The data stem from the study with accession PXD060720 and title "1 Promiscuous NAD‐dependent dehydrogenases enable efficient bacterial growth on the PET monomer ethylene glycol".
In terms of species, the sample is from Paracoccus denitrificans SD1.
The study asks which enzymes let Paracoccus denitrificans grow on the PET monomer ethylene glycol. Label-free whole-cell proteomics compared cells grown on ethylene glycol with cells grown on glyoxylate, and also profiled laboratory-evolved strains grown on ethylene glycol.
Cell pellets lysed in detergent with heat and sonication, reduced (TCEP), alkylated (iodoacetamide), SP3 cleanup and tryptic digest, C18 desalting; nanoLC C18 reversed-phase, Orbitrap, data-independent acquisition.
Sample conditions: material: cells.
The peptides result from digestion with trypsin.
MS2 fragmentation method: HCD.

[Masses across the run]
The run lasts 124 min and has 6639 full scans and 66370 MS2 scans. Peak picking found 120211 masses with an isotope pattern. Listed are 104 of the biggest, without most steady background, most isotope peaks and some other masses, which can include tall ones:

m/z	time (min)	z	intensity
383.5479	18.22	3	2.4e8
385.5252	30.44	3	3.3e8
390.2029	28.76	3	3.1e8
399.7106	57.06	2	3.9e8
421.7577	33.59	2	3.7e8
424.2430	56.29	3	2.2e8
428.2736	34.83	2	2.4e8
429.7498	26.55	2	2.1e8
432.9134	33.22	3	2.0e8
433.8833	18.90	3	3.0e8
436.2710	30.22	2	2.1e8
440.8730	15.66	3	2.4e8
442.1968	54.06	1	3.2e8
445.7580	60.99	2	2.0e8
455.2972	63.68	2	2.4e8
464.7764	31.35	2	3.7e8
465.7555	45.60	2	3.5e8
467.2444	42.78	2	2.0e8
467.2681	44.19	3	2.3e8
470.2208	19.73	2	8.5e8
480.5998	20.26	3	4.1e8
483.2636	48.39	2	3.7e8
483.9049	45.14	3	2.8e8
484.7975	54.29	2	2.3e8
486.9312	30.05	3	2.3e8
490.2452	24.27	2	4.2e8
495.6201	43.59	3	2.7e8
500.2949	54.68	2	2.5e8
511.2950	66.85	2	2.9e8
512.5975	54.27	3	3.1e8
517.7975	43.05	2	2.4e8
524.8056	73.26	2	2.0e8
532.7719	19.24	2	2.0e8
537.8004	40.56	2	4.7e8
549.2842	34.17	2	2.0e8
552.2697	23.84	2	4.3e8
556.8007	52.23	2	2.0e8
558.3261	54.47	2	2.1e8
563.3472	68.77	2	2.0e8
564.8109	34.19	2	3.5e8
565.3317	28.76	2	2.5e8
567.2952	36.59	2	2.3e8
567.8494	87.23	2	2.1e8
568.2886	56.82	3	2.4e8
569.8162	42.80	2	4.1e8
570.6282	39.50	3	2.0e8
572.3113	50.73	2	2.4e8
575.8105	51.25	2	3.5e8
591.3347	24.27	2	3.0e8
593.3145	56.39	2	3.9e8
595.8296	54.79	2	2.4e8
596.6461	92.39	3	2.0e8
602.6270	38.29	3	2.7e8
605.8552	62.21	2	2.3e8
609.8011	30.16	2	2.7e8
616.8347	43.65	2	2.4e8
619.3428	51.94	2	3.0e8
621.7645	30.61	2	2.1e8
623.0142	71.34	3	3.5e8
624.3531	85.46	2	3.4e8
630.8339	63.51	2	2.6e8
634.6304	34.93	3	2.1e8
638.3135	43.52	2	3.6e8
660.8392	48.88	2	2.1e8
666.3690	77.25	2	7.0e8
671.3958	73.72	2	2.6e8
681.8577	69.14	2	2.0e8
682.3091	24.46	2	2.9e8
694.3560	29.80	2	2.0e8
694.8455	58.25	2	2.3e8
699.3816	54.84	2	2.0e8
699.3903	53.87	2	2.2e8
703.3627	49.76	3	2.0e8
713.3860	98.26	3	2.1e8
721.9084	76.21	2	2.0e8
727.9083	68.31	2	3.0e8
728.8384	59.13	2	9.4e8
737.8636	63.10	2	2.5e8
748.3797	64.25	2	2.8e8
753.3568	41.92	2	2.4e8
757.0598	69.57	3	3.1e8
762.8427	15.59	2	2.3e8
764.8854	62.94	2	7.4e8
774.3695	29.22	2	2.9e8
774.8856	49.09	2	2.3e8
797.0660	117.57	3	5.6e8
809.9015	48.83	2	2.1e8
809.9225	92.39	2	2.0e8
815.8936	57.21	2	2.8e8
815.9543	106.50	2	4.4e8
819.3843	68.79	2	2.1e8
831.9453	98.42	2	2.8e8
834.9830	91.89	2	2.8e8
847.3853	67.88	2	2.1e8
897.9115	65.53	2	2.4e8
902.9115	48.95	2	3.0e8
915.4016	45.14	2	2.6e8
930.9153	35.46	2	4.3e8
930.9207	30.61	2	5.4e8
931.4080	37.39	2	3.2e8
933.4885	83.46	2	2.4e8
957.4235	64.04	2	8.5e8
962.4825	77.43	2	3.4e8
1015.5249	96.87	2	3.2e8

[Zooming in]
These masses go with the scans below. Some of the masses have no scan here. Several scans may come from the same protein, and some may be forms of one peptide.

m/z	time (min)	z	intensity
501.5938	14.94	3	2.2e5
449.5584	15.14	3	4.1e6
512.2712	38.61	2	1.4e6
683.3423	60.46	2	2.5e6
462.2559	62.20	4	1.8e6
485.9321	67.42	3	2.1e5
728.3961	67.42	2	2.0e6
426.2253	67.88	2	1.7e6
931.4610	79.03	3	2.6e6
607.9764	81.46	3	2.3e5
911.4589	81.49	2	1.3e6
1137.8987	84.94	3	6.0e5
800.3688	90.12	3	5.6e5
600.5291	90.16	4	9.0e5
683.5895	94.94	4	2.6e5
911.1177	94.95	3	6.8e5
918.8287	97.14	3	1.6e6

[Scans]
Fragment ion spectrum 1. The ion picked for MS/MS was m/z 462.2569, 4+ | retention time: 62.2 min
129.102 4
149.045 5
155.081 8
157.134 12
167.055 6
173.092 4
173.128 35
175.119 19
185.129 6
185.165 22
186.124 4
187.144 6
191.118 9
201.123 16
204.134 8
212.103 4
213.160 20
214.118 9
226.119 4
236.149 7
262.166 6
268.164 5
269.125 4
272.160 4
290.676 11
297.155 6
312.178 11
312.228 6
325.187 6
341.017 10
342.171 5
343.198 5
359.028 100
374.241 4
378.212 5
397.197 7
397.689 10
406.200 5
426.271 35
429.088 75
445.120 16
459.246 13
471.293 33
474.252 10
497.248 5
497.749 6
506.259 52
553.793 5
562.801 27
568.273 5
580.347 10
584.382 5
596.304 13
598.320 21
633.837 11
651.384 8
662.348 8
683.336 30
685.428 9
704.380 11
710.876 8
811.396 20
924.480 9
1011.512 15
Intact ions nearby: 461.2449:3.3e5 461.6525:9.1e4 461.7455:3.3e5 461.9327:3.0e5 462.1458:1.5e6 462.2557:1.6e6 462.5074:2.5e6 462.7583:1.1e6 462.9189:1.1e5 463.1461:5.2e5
Likeliest peptide: IVVNPGAALSLQSHFHR (99%)
From: mannose-1-phosphate guanylyltransferase (Pden_4038, A1B9B0)
Assigned peaks: 175.119: y1 | 312.178: y2 | 459.246: y3 | 596.304: y4 | 683.336: y5 | 342.171: y5^2+ | 811.396: y6 | 406.200: y6^2+ | 924.480: y7 | 1011.512: y8 | 506.259: y8^2+ | 562.801: y9^2+ | 598.320: y10^2+ | 633.837: y11^2+ | 662.348: y12^2+ | 710.876: y13^2+ | 474.252: y13^3+ | 213.160: b2 | 312.228: b3 | 426.271: b4 | 580.347: b6 | 651.384: b7 | 397.197: y6-H2O^2+ | 397.689: y6-NH3^2+ | 497.749: y8-NH3^2+ | 553.793: y9-H2O^2+ | 185.165: a2 | 155.081: int(PG) | 157.134: int(AL-CO) | 173.128: int(LS-CO) | 185.129: int(AL) | 186.124: int(VN-CO) | 201.123: int(LS) | 212.103: int(NP) | 214.118: int(VN) | 226.119: int(PGA) | 269.125: int(NPG) | 272.160: int(ALS) | 297.155: int(PGAA) | 343.198: int(AALS)

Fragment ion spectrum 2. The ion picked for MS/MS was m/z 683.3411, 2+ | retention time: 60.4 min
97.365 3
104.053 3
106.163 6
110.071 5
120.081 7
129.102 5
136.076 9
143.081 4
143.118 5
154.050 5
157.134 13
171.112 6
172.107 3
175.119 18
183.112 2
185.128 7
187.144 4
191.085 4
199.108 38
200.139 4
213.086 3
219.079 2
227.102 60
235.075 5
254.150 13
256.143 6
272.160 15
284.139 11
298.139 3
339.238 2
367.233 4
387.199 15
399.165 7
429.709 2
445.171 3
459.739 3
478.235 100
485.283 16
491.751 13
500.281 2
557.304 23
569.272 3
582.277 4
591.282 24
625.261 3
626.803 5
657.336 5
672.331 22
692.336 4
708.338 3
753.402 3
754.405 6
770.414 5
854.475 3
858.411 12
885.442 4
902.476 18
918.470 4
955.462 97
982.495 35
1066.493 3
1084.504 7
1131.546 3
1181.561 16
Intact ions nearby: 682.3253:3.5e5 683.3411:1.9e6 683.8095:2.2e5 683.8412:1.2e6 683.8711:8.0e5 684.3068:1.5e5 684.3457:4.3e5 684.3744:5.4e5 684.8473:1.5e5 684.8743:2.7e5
Likeliest peptide: LAPEPWDGLPDR (99%)
From: mannose-1-phosphate guanylyltransferase (Pden_4038, A1B9B0)
Assigned peaks: 175.119: y1 | 387.199: y3 | 500.281: y4 | 557.304: y5 | 672.331: y6 | 858.411: y7 | 429.709: y7^2+ | 955.462: y8 | 478.235: y8^2+ | 1084.504: y9 | 1181.561: y10 | 591.282: y10^2+ | 626.803: y11^2+ | 185.128: b2 | 1066.493: y9-H2O | 582.277: y10-H2O^2+ | 157.134: a2 | 143.118: int(GL-CO) | 171.112: int(GL) | 199.108: int(PE-CO) | 213.086: int(PD) | 227.102: int(PE) | 256.143: int(PW-CO) | 284.139: int(PW) | 298.139: int(APE) | 399.165: int(PWD) | 569.272: int(PWDGL) | 625.261: int(PEPWD)

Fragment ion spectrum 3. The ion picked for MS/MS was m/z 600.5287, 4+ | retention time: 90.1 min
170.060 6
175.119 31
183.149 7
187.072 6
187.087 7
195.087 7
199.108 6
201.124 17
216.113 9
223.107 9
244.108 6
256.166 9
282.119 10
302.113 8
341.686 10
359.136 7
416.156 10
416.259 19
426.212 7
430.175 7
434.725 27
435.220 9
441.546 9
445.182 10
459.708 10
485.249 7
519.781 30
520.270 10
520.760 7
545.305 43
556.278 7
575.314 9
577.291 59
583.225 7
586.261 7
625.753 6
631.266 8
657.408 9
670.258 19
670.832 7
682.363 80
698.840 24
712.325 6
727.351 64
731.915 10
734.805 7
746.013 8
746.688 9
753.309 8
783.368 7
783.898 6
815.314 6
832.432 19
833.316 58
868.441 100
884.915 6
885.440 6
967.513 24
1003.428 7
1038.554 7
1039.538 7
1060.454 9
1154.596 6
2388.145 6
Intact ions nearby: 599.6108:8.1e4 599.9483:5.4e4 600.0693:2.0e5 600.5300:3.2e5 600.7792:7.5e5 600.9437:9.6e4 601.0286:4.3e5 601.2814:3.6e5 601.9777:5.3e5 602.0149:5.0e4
Likeliest peptide: YSGHWSDLGGWDAVWHEIQR (99%)
From: mannose-1-phosphate guanylyltransferase (Pden_4038, A1B9B0)
Assigned peaks: 175.119: y1 | 416.259: y3 | 545.305: y4 | 682.363: y5 | 341.686: y5^2+ | 868.441: y6 | 434.725: y6^2+ | 967.513: y7 | 1038.554: y8 | 519.781: y8^2+ | 577.291: y9^2+ | 698.840: y11^2+ | 727.351: y12^2+ | 783.898: y13^2+ | 884.915: y15^2+ | 746.013: y19^3+ | 445.182: b4 | 631.266: b5 | 833.316: b7 | 1003.428: b9 | 1060.454: b10 | 426.212: y6-NH3^2+ | 815.314: b7-H2O | 223.107: a2 | 187.072: int(DA) | 195.087: int(GH) | 216.113: int(GW-CO) | 244.108: int(GW) | 282.119: int(SGH) | 302.113: int(WD) | 359.136: int(GWD) | 416.156: int(GGWD) | 430.175: int(GWDA)

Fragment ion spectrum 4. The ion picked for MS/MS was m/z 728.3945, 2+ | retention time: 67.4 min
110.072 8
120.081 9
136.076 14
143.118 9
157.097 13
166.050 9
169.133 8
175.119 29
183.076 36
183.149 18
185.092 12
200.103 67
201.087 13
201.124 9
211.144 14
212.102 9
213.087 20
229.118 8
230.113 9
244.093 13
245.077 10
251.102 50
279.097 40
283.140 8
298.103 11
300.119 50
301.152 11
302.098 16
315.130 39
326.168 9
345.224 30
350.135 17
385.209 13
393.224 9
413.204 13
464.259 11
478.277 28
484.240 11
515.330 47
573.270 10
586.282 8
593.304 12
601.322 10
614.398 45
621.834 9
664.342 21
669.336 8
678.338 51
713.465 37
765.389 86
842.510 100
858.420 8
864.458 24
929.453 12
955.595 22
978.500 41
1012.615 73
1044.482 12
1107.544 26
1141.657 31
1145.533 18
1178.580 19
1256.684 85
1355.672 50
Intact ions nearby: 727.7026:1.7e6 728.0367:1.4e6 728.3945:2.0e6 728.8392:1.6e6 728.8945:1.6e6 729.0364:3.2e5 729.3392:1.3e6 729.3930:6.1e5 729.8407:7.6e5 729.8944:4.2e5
Likeliest peptide: AQDEGIEVVGIGLR (99%)
From: mannose-1-phosphate guanylyltransferase (Pden_4038, A1B9B0)
Assigned peaks: 175.119: y1 | 345.224: y3 | 515.330: y5 | 614.398: y6 | 713.465: y7 | 842.510: y8 | 955.595: y9 | 1012.615: y10 | 1141.657: y11 | 1256.684: y12 | 200.103: b2 | 315.130: b3 | 183.076: b2-NH3 | 298.103: b3-NH3 | 157.097: int(VG) | 201.124: int(EV-CO) | 229.118: int(EV) | 244.093: int(QD) | 245.077: int(DE) | 302.098: int(DEG) | 385.209: int(EVVG)
Looks chimeric with: SPDLAQTIPLTDAEQHAAFR, 3+, precursor 727.70. Ions: 185.092: b2 | 300.119: b3 | 393.224: y3 | 413.204: b4 | 464.259: y4 | 484.240: b5 | 601.322: y5 | 858.420: y7 | 929.453: y8 | 1044.482: y9 | 1145.533: y10 | 1355.672: y12

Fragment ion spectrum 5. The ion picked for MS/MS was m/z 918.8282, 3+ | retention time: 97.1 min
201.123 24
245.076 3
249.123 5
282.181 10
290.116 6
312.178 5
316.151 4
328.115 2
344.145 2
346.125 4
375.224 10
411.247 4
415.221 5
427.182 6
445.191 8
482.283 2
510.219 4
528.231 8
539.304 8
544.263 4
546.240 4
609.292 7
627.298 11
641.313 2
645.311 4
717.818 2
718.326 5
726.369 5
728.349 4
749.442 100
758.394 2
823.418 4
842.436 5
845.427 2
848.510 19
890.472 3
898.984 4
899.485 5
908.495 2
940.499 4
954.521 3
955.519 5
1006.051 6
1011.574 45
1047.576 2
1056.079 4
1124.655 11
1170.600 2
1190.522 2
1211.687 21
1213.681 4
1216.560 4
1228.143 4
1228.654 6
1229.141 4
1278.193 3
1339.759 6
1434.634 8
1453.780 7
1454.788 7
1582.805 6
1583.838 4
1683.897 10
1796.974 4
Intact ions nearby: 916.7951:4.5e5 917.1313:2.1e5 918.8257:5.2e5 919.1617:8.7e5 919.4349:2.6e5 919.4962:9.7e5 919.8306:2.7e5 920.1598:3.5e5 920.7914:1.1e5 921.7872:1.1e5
Likeliest peptide: VTVDETVTLLTENQSIYVPLGAVHR (99%)
From: mannose-1-phosphate guanylyltransferase (Pden_4038, A1B9B0)
Assigned peaks: 312.178: y2 | 411.247: y3 | 482.283: y4 | 539.304: y5 | 749.442: y7 | 375.224: y7^2+ | 848.510: y8 | 1011.574: y9 | 1124.655: y10 | 1211.687: y11 | 1339.759: y12 | 1453.780: y13 | 1683.897: y15 | 842.436: y15^2+ | 1796.974: y16 | 898.984: y16^2+ | 955.519: y17^2+ | 1006.051: y18^2+ | 1228.143: y22^2+ | 201.123: b2 | 415.221: b4 | 544.263: b5 | 645.311: b6 | 845.427: b8 | 890.472: y16-NH3^2+ | 282.181: b3-H2O | 627.298: b6-H2O | 726.369: b7-H2O | 940.499: b9-H2O | 245.076: int(DE) | 316.151: int(TVD) | 328.115: int(DET-H2O) | 344.145: int(VDE) | 346.125: int(DET) | 445.191: int(TVDE) | 899.485: y16^2+ isotope | 1228.654: y22^2+ isotope | 1454.788: y13 isotope

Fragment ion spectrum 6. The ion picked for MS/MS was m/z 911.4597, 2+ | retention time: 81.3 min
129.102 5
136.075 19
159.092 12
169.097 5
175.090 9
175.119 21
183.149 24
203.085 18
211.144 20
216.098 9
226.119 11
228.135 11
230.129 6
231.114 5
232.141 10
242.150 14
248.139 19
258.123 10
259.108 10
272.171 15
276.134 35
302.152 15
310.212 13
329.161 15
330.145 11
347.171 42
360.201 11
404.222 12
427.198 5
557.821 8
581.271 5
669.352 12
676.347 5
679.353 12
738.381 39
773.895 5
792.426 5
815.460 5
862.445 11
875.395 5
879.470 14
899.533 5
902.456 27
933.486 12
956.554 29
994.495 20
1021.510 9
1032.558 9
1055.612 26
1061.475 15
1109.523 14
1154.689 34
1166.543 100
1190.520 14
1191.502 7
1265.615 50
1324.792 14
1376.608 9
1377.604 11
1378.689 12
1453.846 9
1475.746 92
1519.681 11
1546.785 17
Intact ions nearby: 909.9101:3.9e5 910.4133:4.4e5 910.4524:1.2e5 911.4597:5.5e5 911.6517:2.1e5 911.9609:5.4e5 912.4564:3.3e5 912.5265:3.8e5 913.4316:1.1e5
Likeliest peptide: QFAPLVGDDSLFQASAR (99%)
From: mannose-1-phosphate guanylyltransferase (Pden_4038, A1B9B0)
Assigned peaks: 175.119: y1 | 404.222: y4 | 679.353: y6 | 879.470: y8 | 994.495: y9 | 1109.523: y10 | 1166.543: y11 | 1265.615: y12 | 1378.689: y13 | 1475.746: y14 | 738.381: y14^2+ | 1546.785: y15 | 773.895: y15^2+ | 276.134: b2 | 347.171: b3 | 862.445: y8-NH3 | 258.123: b2-H2O | 259.108: b2-NH3 | 329.161: b3-H2O | 330.145: b3-NH3 | 427.198: b4-NH3 | 248.139: a2 | 902.456: prec-H2O^2+ | 169.097: int(AP) | 183.149: int(PL-CO) | 211.144: int(PL) | 310.212: int(PLV)

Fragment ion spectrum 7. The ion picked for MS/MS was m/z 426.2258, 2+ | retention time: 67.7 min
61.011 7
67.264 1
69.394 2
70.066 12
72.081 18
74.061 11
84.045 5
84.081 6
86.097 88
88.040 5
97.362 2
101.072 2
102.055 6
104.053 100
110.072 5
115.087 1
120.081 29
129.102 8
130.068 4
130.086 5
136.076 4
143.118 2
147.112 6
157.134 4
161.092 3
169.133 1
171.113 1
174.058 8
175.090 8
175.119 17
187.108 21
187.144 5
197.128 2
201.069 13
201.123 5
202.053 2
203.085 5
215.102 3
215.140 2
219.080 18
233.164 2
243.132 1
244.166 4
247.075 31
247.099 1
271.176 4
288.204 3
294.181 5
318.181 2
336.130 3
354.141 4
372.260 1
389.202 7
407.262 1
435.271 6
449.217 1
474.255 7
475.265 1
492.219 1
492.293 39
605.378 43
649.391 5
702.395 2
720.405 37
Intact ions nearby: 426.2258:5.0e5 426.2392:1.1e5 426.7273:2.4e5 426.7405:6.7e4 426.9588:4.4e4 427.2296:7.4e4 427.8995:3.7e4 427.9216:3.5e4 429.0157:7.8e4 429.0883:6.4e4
Likeliest peptide: MDLGFLR (99%)
From: mannose-1-phosphate guanylyltransferase (Pden_4038, A1B9B0)
Assigned peaks: 175.119: y1 | 288.204: y2 | 435.271: y3 | 492.293: y4 | 605.378: y5 | 720.405: y6 | 247.075: b2 | 271.176: y2-NH3 | 475.265: y4-NH3 | 702.395: y6-H2O | 219.080: a2 | 143.118: int(LG-CO) | 171.113: int(LG) | 318.181: int(LGF) | 86.097: L/I immonium | 88.040: D immonium | 104.053: M immonium | 120.081: F immonium

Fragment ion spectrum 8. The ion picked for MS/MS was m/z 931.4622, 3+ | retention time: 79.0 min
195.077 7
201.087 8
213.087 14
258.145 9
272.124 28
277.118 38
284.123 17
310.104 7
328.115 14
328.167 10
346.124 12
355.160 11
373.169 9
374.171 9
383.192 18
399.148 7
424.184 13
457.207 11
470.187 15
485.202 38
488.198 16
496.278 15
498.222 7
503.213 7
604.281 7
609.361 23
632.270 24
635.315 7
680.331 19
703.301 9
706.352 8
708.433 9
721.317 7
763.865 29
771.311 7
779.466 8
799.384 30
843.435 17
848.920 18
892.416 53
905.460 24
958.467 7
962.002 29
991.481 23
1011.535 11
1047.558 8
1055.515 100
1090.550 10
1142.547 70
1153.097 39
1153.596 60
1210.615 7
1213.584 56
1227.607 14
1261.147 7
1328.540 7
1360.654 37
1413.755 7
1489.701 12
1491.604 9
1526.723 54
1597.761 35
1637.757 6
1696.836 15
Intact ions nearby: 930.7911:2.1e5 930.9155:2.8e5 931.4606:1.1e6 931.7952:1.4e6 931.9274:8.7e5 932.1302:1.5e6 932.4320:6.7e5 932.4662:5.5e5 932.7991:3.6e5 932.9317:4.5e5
Likeliest peptide: AAETDPDAVLLVAPSDHVVPDTEAFGR (99%)
From: mannose-1-phosphate guanylyltransferase (Pden_4038, A1B9B0)
Assigned peaks: 680.331: y6 | 892.416: y8 | 991.481: y9 | 1090.550: y10 | 1227.607: y11 | 1526.723: y14 | 763.865: y14^2+ | 1597.761: y15 | 799.384: y15^2+ | 1696.836: y16 | 848.920: y16^2+ | 905.460: y17^2+ | 962.002: y18^2+ | 1011.535: y19^2+ | 1153.097: y22^2+ | 1210.615: y23^2+ | 272.124: b3 | 373.169: b4 | 488.198: b5 | 771.311: b8 | 355.160: b4-H2O | 470.187: b5-H2O | 284.123: int(PDA) | 328.115: int(DPD) | 346.124: int(ETD) | 383.192: int(PDAV) | 399.148: int(DPDA) | 496.278: int(PDAVL) | 609.361: int(PDAVLL) | 635.315: int(PSDHVV) | 1153.596: y22^2+ isotope
Looks chimeric with: EPFEFASPDYSALYAR, 2+, precursor 931.93. Ions: 374.171: b3 | 503.213: b4 | 721.317: b6 | 843.435: y7 | 958.467: y8 | 1055.515: y9 | 1142.547: y10 | 1213.584: y11 | 1360.654: y12 | 1489.701: y13

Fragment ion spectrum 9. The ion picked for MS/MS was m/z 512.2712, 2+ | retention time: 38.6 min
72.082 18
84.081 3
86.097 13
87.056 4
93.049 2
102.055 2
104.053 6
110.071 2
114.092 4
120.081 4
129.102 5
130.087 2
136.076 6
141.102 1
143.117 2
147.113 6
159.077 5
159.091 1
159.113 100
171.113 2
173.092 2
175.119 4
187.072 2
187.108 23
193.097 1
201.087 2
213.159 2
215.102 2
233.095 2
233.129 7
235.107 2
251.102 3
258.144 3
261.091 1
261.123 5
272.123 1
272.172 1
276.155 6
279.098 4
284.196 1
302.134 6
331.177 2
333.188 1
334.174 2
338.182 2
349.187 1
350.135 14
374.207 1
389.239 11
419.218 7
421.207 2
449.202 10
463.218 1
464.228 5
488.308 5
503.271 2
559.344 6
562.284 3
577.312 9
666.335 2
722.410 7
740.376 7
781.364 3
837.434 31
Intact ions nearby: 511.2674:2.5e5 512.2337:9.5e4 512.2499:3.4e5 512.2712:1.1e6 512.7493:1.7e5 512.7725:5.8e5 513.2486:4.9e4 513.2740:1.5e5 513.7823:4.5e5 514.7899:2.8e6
Likeliest peptide: SVDYAVLEK (99%)
From: mannose-1-phosphate guanylyltransferase (Pden_4038, A1B9B0)
Assigned peaks: 147.113: y1 | 276.155: y2 | 389.239: y3 | 488.308: y4 | 559.344: y5 | 722.410: y6 | 837.434: y7 | 419.218: y7^2+ | 187.108: b2 | 302.134: b3 | 129.102: y1-H2O | 130.087: y1-NH3 | 258.144: y2-H2O | 159.113: a2 | 143.117: int(AV-CO) | 171.113: int(AV) | 213.159: int(VL) | 215.102: int(VD) | 235.107: int(YA) | 251.102: int(DY-CO) | 279.098: int(DY) | 284.196: int(AVL) | 334.174: int(YAV) | 350.135: int(DYA) | 449.202: int(VDYA) | 72.082: V immonium | 84.081: K-NH3 immonium | 86.097: L/I immonium | 102.055: E immonium | 136.076: Y immonium
Looks chimeric with: DAPYLMSAR, 2+, precursor 512.25. Ions: 175.119: y1 | 187.072: b2 | 333.188: y3 | 464.228: y4 | 577.312: y5 | 740.376: y6

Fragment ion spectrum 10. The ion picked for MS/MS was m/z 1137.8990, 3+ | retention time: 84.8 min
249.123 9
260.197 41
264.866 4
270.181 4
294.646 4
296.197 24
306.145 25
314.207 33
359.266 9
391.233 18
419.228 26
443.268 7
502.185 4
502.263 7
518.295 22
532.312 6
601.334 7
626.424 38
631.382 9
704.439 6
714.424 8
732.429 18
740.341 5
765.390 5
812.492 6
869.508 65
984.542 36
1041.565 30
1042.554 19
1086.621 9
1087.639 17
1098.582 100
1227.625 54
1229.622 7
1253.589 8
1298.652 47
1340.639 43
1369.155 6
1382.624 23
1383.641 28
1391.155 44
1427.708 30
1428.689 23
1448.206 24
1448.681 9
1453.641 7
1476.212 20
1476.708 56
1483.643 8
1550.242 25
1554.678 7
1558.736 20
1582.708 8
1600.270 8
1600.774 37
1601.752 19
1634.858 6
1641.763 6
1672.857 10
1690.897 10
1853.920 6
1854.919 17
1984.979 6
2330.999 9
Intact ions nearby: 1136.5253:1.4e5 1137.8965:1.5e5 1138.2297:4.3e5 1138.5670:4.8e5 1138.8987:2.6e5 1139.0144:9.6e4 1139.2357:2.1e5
Likeliest peptide: IVTFGITPTRPETGYGYMEAEGGN(+0.98)GGEGPLVLK (98%)
From: mannose-1-phosphate guanylyltransferase (Pden_4038, A1B9B0)
Assigned peaks: 260.197: y2 | 359.266: y3 | 626.424: y6 | 812.492: y8 | 869.508: y9 | 984.542: y10 | 1041.565: y11 | 1098.582: y12 | 1227.625: y13 | 1298.652: y14 | 1427.708: y15 | 1558.736: y16 | 1340.639: y26^2+ | 1391.155: y27^2+ | 1476.212: y29^2+ | 1600.270: y31^2+ | 314.207: b3 | 518.295: b5 | 631.382: b6 | 732.429: b7 | 1086.621: b10 | 1690.897: b16 | 1853.920: b17 | 1984.979: b18 | 1382.624: y27-NH3^2+ | 296.197: b3-H2O | 443.268: b4-H2O | 714.424: b7-H2O | 1672.857: b16-H2O | 704.439: a7 | 249.123: int(TF) | 306.145: int(TFG) | 419.228: int(TFGI) | 1476.708: y29^2+ isotope

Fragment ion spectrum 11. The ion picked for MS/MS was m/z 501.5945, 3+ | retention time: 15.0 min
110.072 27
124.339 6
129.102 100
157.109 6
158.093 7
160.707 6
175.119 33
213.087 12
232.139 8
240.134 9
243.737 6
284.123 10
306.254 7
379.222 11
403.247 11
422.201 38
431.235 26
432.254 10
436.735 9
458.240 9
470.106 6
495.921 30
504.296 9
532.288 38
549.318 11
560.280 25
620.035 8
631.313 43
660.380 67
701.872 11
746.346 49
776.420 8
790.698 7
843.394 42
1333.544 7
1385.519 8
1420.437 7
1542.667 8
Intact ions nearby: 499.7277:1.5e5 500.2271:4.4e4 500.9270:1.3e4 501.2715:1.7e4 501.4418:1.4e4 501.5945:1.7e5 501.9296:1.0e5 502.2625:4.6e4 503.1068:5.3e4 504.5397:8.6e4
Likeliest peptide: RFVEKPDAENAAR (99%)
From: mannose-1-phosphate guanylyltransferase (Pden_4038, A1B9B0)
Assigned peaks: 175.119: y1 | 431.235: y4 | 560.280: y5 | 631.313: y6 | 746.346: y7 | 843.394: y8 | 422.201: y8^2+ | 403.247: b3 | 532.288: b4 | 660.380: b5 | 379.222: b6^2+ | 436.735: b7^2+ | 157.109: y1-H2O | 158.093: y1-NH3 | 504.296: a4 | 495.921: prec-NH3^3+ | 213.087: int(PD) | 284.123: int(PDA)

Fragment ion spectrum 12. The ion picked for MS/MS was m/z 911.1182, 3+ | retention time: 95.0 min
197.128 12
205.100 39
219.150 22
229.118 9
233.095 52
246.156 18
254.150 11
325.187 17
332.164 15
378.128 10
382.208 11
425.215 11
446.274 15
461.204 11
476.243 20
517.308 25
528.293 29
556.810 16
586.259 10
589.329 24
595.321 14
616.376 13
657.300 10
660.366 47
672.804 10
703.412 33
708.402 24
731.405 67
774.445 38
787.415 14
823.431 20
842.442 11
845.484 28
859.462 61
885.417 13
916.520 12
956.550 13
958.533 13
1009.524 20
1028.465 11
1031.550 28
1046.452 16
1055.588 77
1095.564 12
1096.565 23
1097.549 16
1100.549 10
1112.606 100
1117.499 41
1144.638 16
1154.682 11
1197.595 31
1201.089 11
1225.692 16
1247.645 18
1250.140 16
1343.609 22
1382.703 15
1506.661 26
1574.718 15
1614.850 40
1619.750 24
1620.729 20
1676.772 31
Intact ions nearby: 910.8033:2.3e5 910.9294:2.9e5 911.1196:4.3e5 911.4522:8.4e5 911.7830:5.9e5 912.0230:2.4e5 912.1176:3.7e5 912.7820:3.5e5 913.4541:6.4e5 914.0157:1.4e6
Likeliest peptide: TMVEAFETHAPEYLGPVQAALTEAR (99%)
From: mannose-1-phosphate guanylyltransferase (Pden_4038, A1B9B0)
Assigned peaks: 246.156: y2 | 476.243: y4 | 589.329: y5 | 660.366: y6 | 731.405: y7 | 859.462: y8 | 958.533: y9 | 1055.588: y10 | 528.293: y10^2+ | 1112.606: y11 | 556.810: y11^2+ | 1225.692: y12 | 1614.850: y15 | 1100.549: y20^2+ | 1250.140: y23^2+ | 233.095: b2 | 332.164: b3 | 461.204: b4 | 1046.452: b9 | 1117.499: b10 | 1343.609: b12 | 1506.661: b13 | 1619.750: b14 | 1676.772: b15 | 842.442: y8-NH3 | 1095.564: y11-NH3 | 1028.465: b9-H2O | 205.100: a2 | 197.128: int(PV) | 229.118: int(VE) | 254.150: int(GPV) | 325.187: int(PVQ) | 382.208: int(GPVQ)

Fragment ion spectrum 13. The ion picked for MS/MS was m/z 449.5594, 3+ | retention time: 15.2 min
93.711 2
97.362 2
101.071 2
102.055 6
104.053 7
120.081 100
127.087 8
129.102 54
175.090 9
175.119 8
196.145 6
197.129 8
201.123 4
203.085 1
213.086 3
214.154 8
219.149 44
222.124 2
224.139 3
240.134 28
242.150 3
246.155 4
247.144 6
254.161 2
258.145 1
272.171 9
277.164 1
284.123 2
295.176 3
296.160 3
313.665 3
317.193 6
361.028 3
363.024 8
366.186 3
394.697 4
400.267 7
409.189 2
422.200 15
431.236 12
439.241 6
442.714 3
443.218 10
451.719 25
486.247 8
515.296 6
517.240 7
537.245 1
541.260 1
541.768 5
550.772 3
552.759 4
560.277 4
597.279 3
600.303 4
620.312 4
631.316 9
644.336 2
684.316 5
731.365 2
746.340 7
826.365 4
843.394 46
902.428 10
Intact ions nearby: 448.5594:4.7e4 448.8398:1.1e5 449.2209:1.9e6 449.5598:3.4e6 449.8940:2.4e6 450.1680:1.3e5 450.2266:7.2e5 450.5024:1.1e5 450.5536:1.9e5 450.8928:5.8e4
Compared with scan 11, the neutral mass is about 156.11 Da lighter. The peaks in common include scan 11's y1, y4, y5, y6, y7, y8 and y8^2+. Moved by the same mass: scan 11's b3 to 247.144 (b2 here).
Likeliest peptide: FVEKPDAENAAR (99%)
From: mannose-1-phosphate guanylyltransferase (Pden_4038, A1B9B0)
Assigned peaks: 175.119: y1 | 246.155: y2 | 317.193: y3 | 431.236: y4 | 560.277: y5 | 631.316: y6 | 746.340: y7 | 843.394: y8 | 422.200: y8^2+ | 486.247: y9^2+ | 550.772: y10^2+ | 600.303: y11^2+ | 247.144: b2 | 826.365: y8-NH3 | 541.768: y10-H2O^2+ | 219.149: a2 | 213.086: int(PD) | 240.134: int(EK-H2O) | 258.145: int(EK) | 284.123: int(PDA) | 102.055: E immonium | 120.081: F immonium
Looks chimeric with: QLAMGGGSEDKPR, 3+, precursor 449.22. Ions: 242.150: b2 | 272.171: y2 | 400.267: y3 | 515.296: y4 | 644.336: y5 | 731.365: y6 | 902.428: y9

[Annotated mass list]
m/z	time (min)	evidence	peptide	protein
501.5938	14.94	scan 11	RFVEKPDAENAAR	mannose-1-phosphate guanylyltransferase (A1B9B0)
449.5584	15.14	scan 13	FVEKPDAENAAR	mannose-1-phosphate guanylyltransferase (A1B9B0)
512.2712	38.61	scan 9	SVDYAVLEK	mannose-1-phosphate guanylyltransferase (A1B9B0)
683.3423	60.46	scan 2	LAPEPWDGLPDR	mannose-1-phosphate guanylyltransferase (A1B9B0)
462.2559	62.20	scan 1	IVVNPGAALSLQSHFHR	mannose-1-phosphate guanylyltransferase (A1B9B0)
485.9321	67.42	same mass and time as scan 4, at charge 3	AQDEGIEVVGIGLR	mannose-1-phosphate guanylyltransferase (A1B9B0)
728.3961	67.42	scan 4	AQDEGIEVVGIGLR	mannose-1-phosphate guanylyltransferase (A1B9B0)
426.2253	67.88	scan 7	MDLGFLR	mannose-1-phosphate guanylyltransferase (A1B9B0)
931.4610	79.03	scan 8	AAETDPDAVLLVAPSDHVVPDTEAFGR	mannose-1-phosphate guanylyltransferase (A1B9B0)
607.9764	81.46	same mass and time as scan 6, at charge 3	QFAPLVGDDSLFQASAR	mannose-1-phosphate guanylyltransferase (A1B9B0)
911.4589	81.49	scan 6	QFAPLVGDDSLFQASAR	mannose-1-phosphate guanylyltransferase (A1B9B0)
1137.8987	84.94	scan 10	IVTFGITPTRPETGYGYMEAEGGN(+0.98)GGEGPLVLK	mannose-1-phosphate guanylyltransferase (A1B9B0)
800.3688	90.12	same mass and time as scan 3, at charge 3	YSGHWSDLGGWDAVWHEIQR	mannose-1-phosphate guanylyltransferase (A1B9B0)
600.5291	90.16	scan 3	YSGHWSDLGGWDAVWHEIQR	mannose-1-phosphate guanylyltransferase (A1B9B0)
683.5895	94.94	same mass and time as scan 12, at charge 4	TMVEAFETHAPEYLGPVQAALTEAR	mannose-1-phosphate guanylyltransferase (A1B9B0)
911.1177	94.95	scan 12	TMVEAFETHAPEYLGPVQAALTEAR	mannose-1-phosphate guanylyltransferase (A1B9B0)
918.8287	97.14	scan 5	VTVDETVTLLTENQSIYVPLGAVHR	mannose-1-phosphate guanylyltransferase (A1B9B0)

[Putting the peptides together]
- Scans 1, 2, 3, 4, 5, 6, 7, 8, 9, 10, 11, 12 and 13: 13 peptides of mannose-1-phosphate guanylyltransferase (Pden_4038, A1B9B0). These scans cover residues 27-43, 99-125, 139-184, 204-256, 265-284, 310-323, 387-403 and 416-440 of its 475 residues.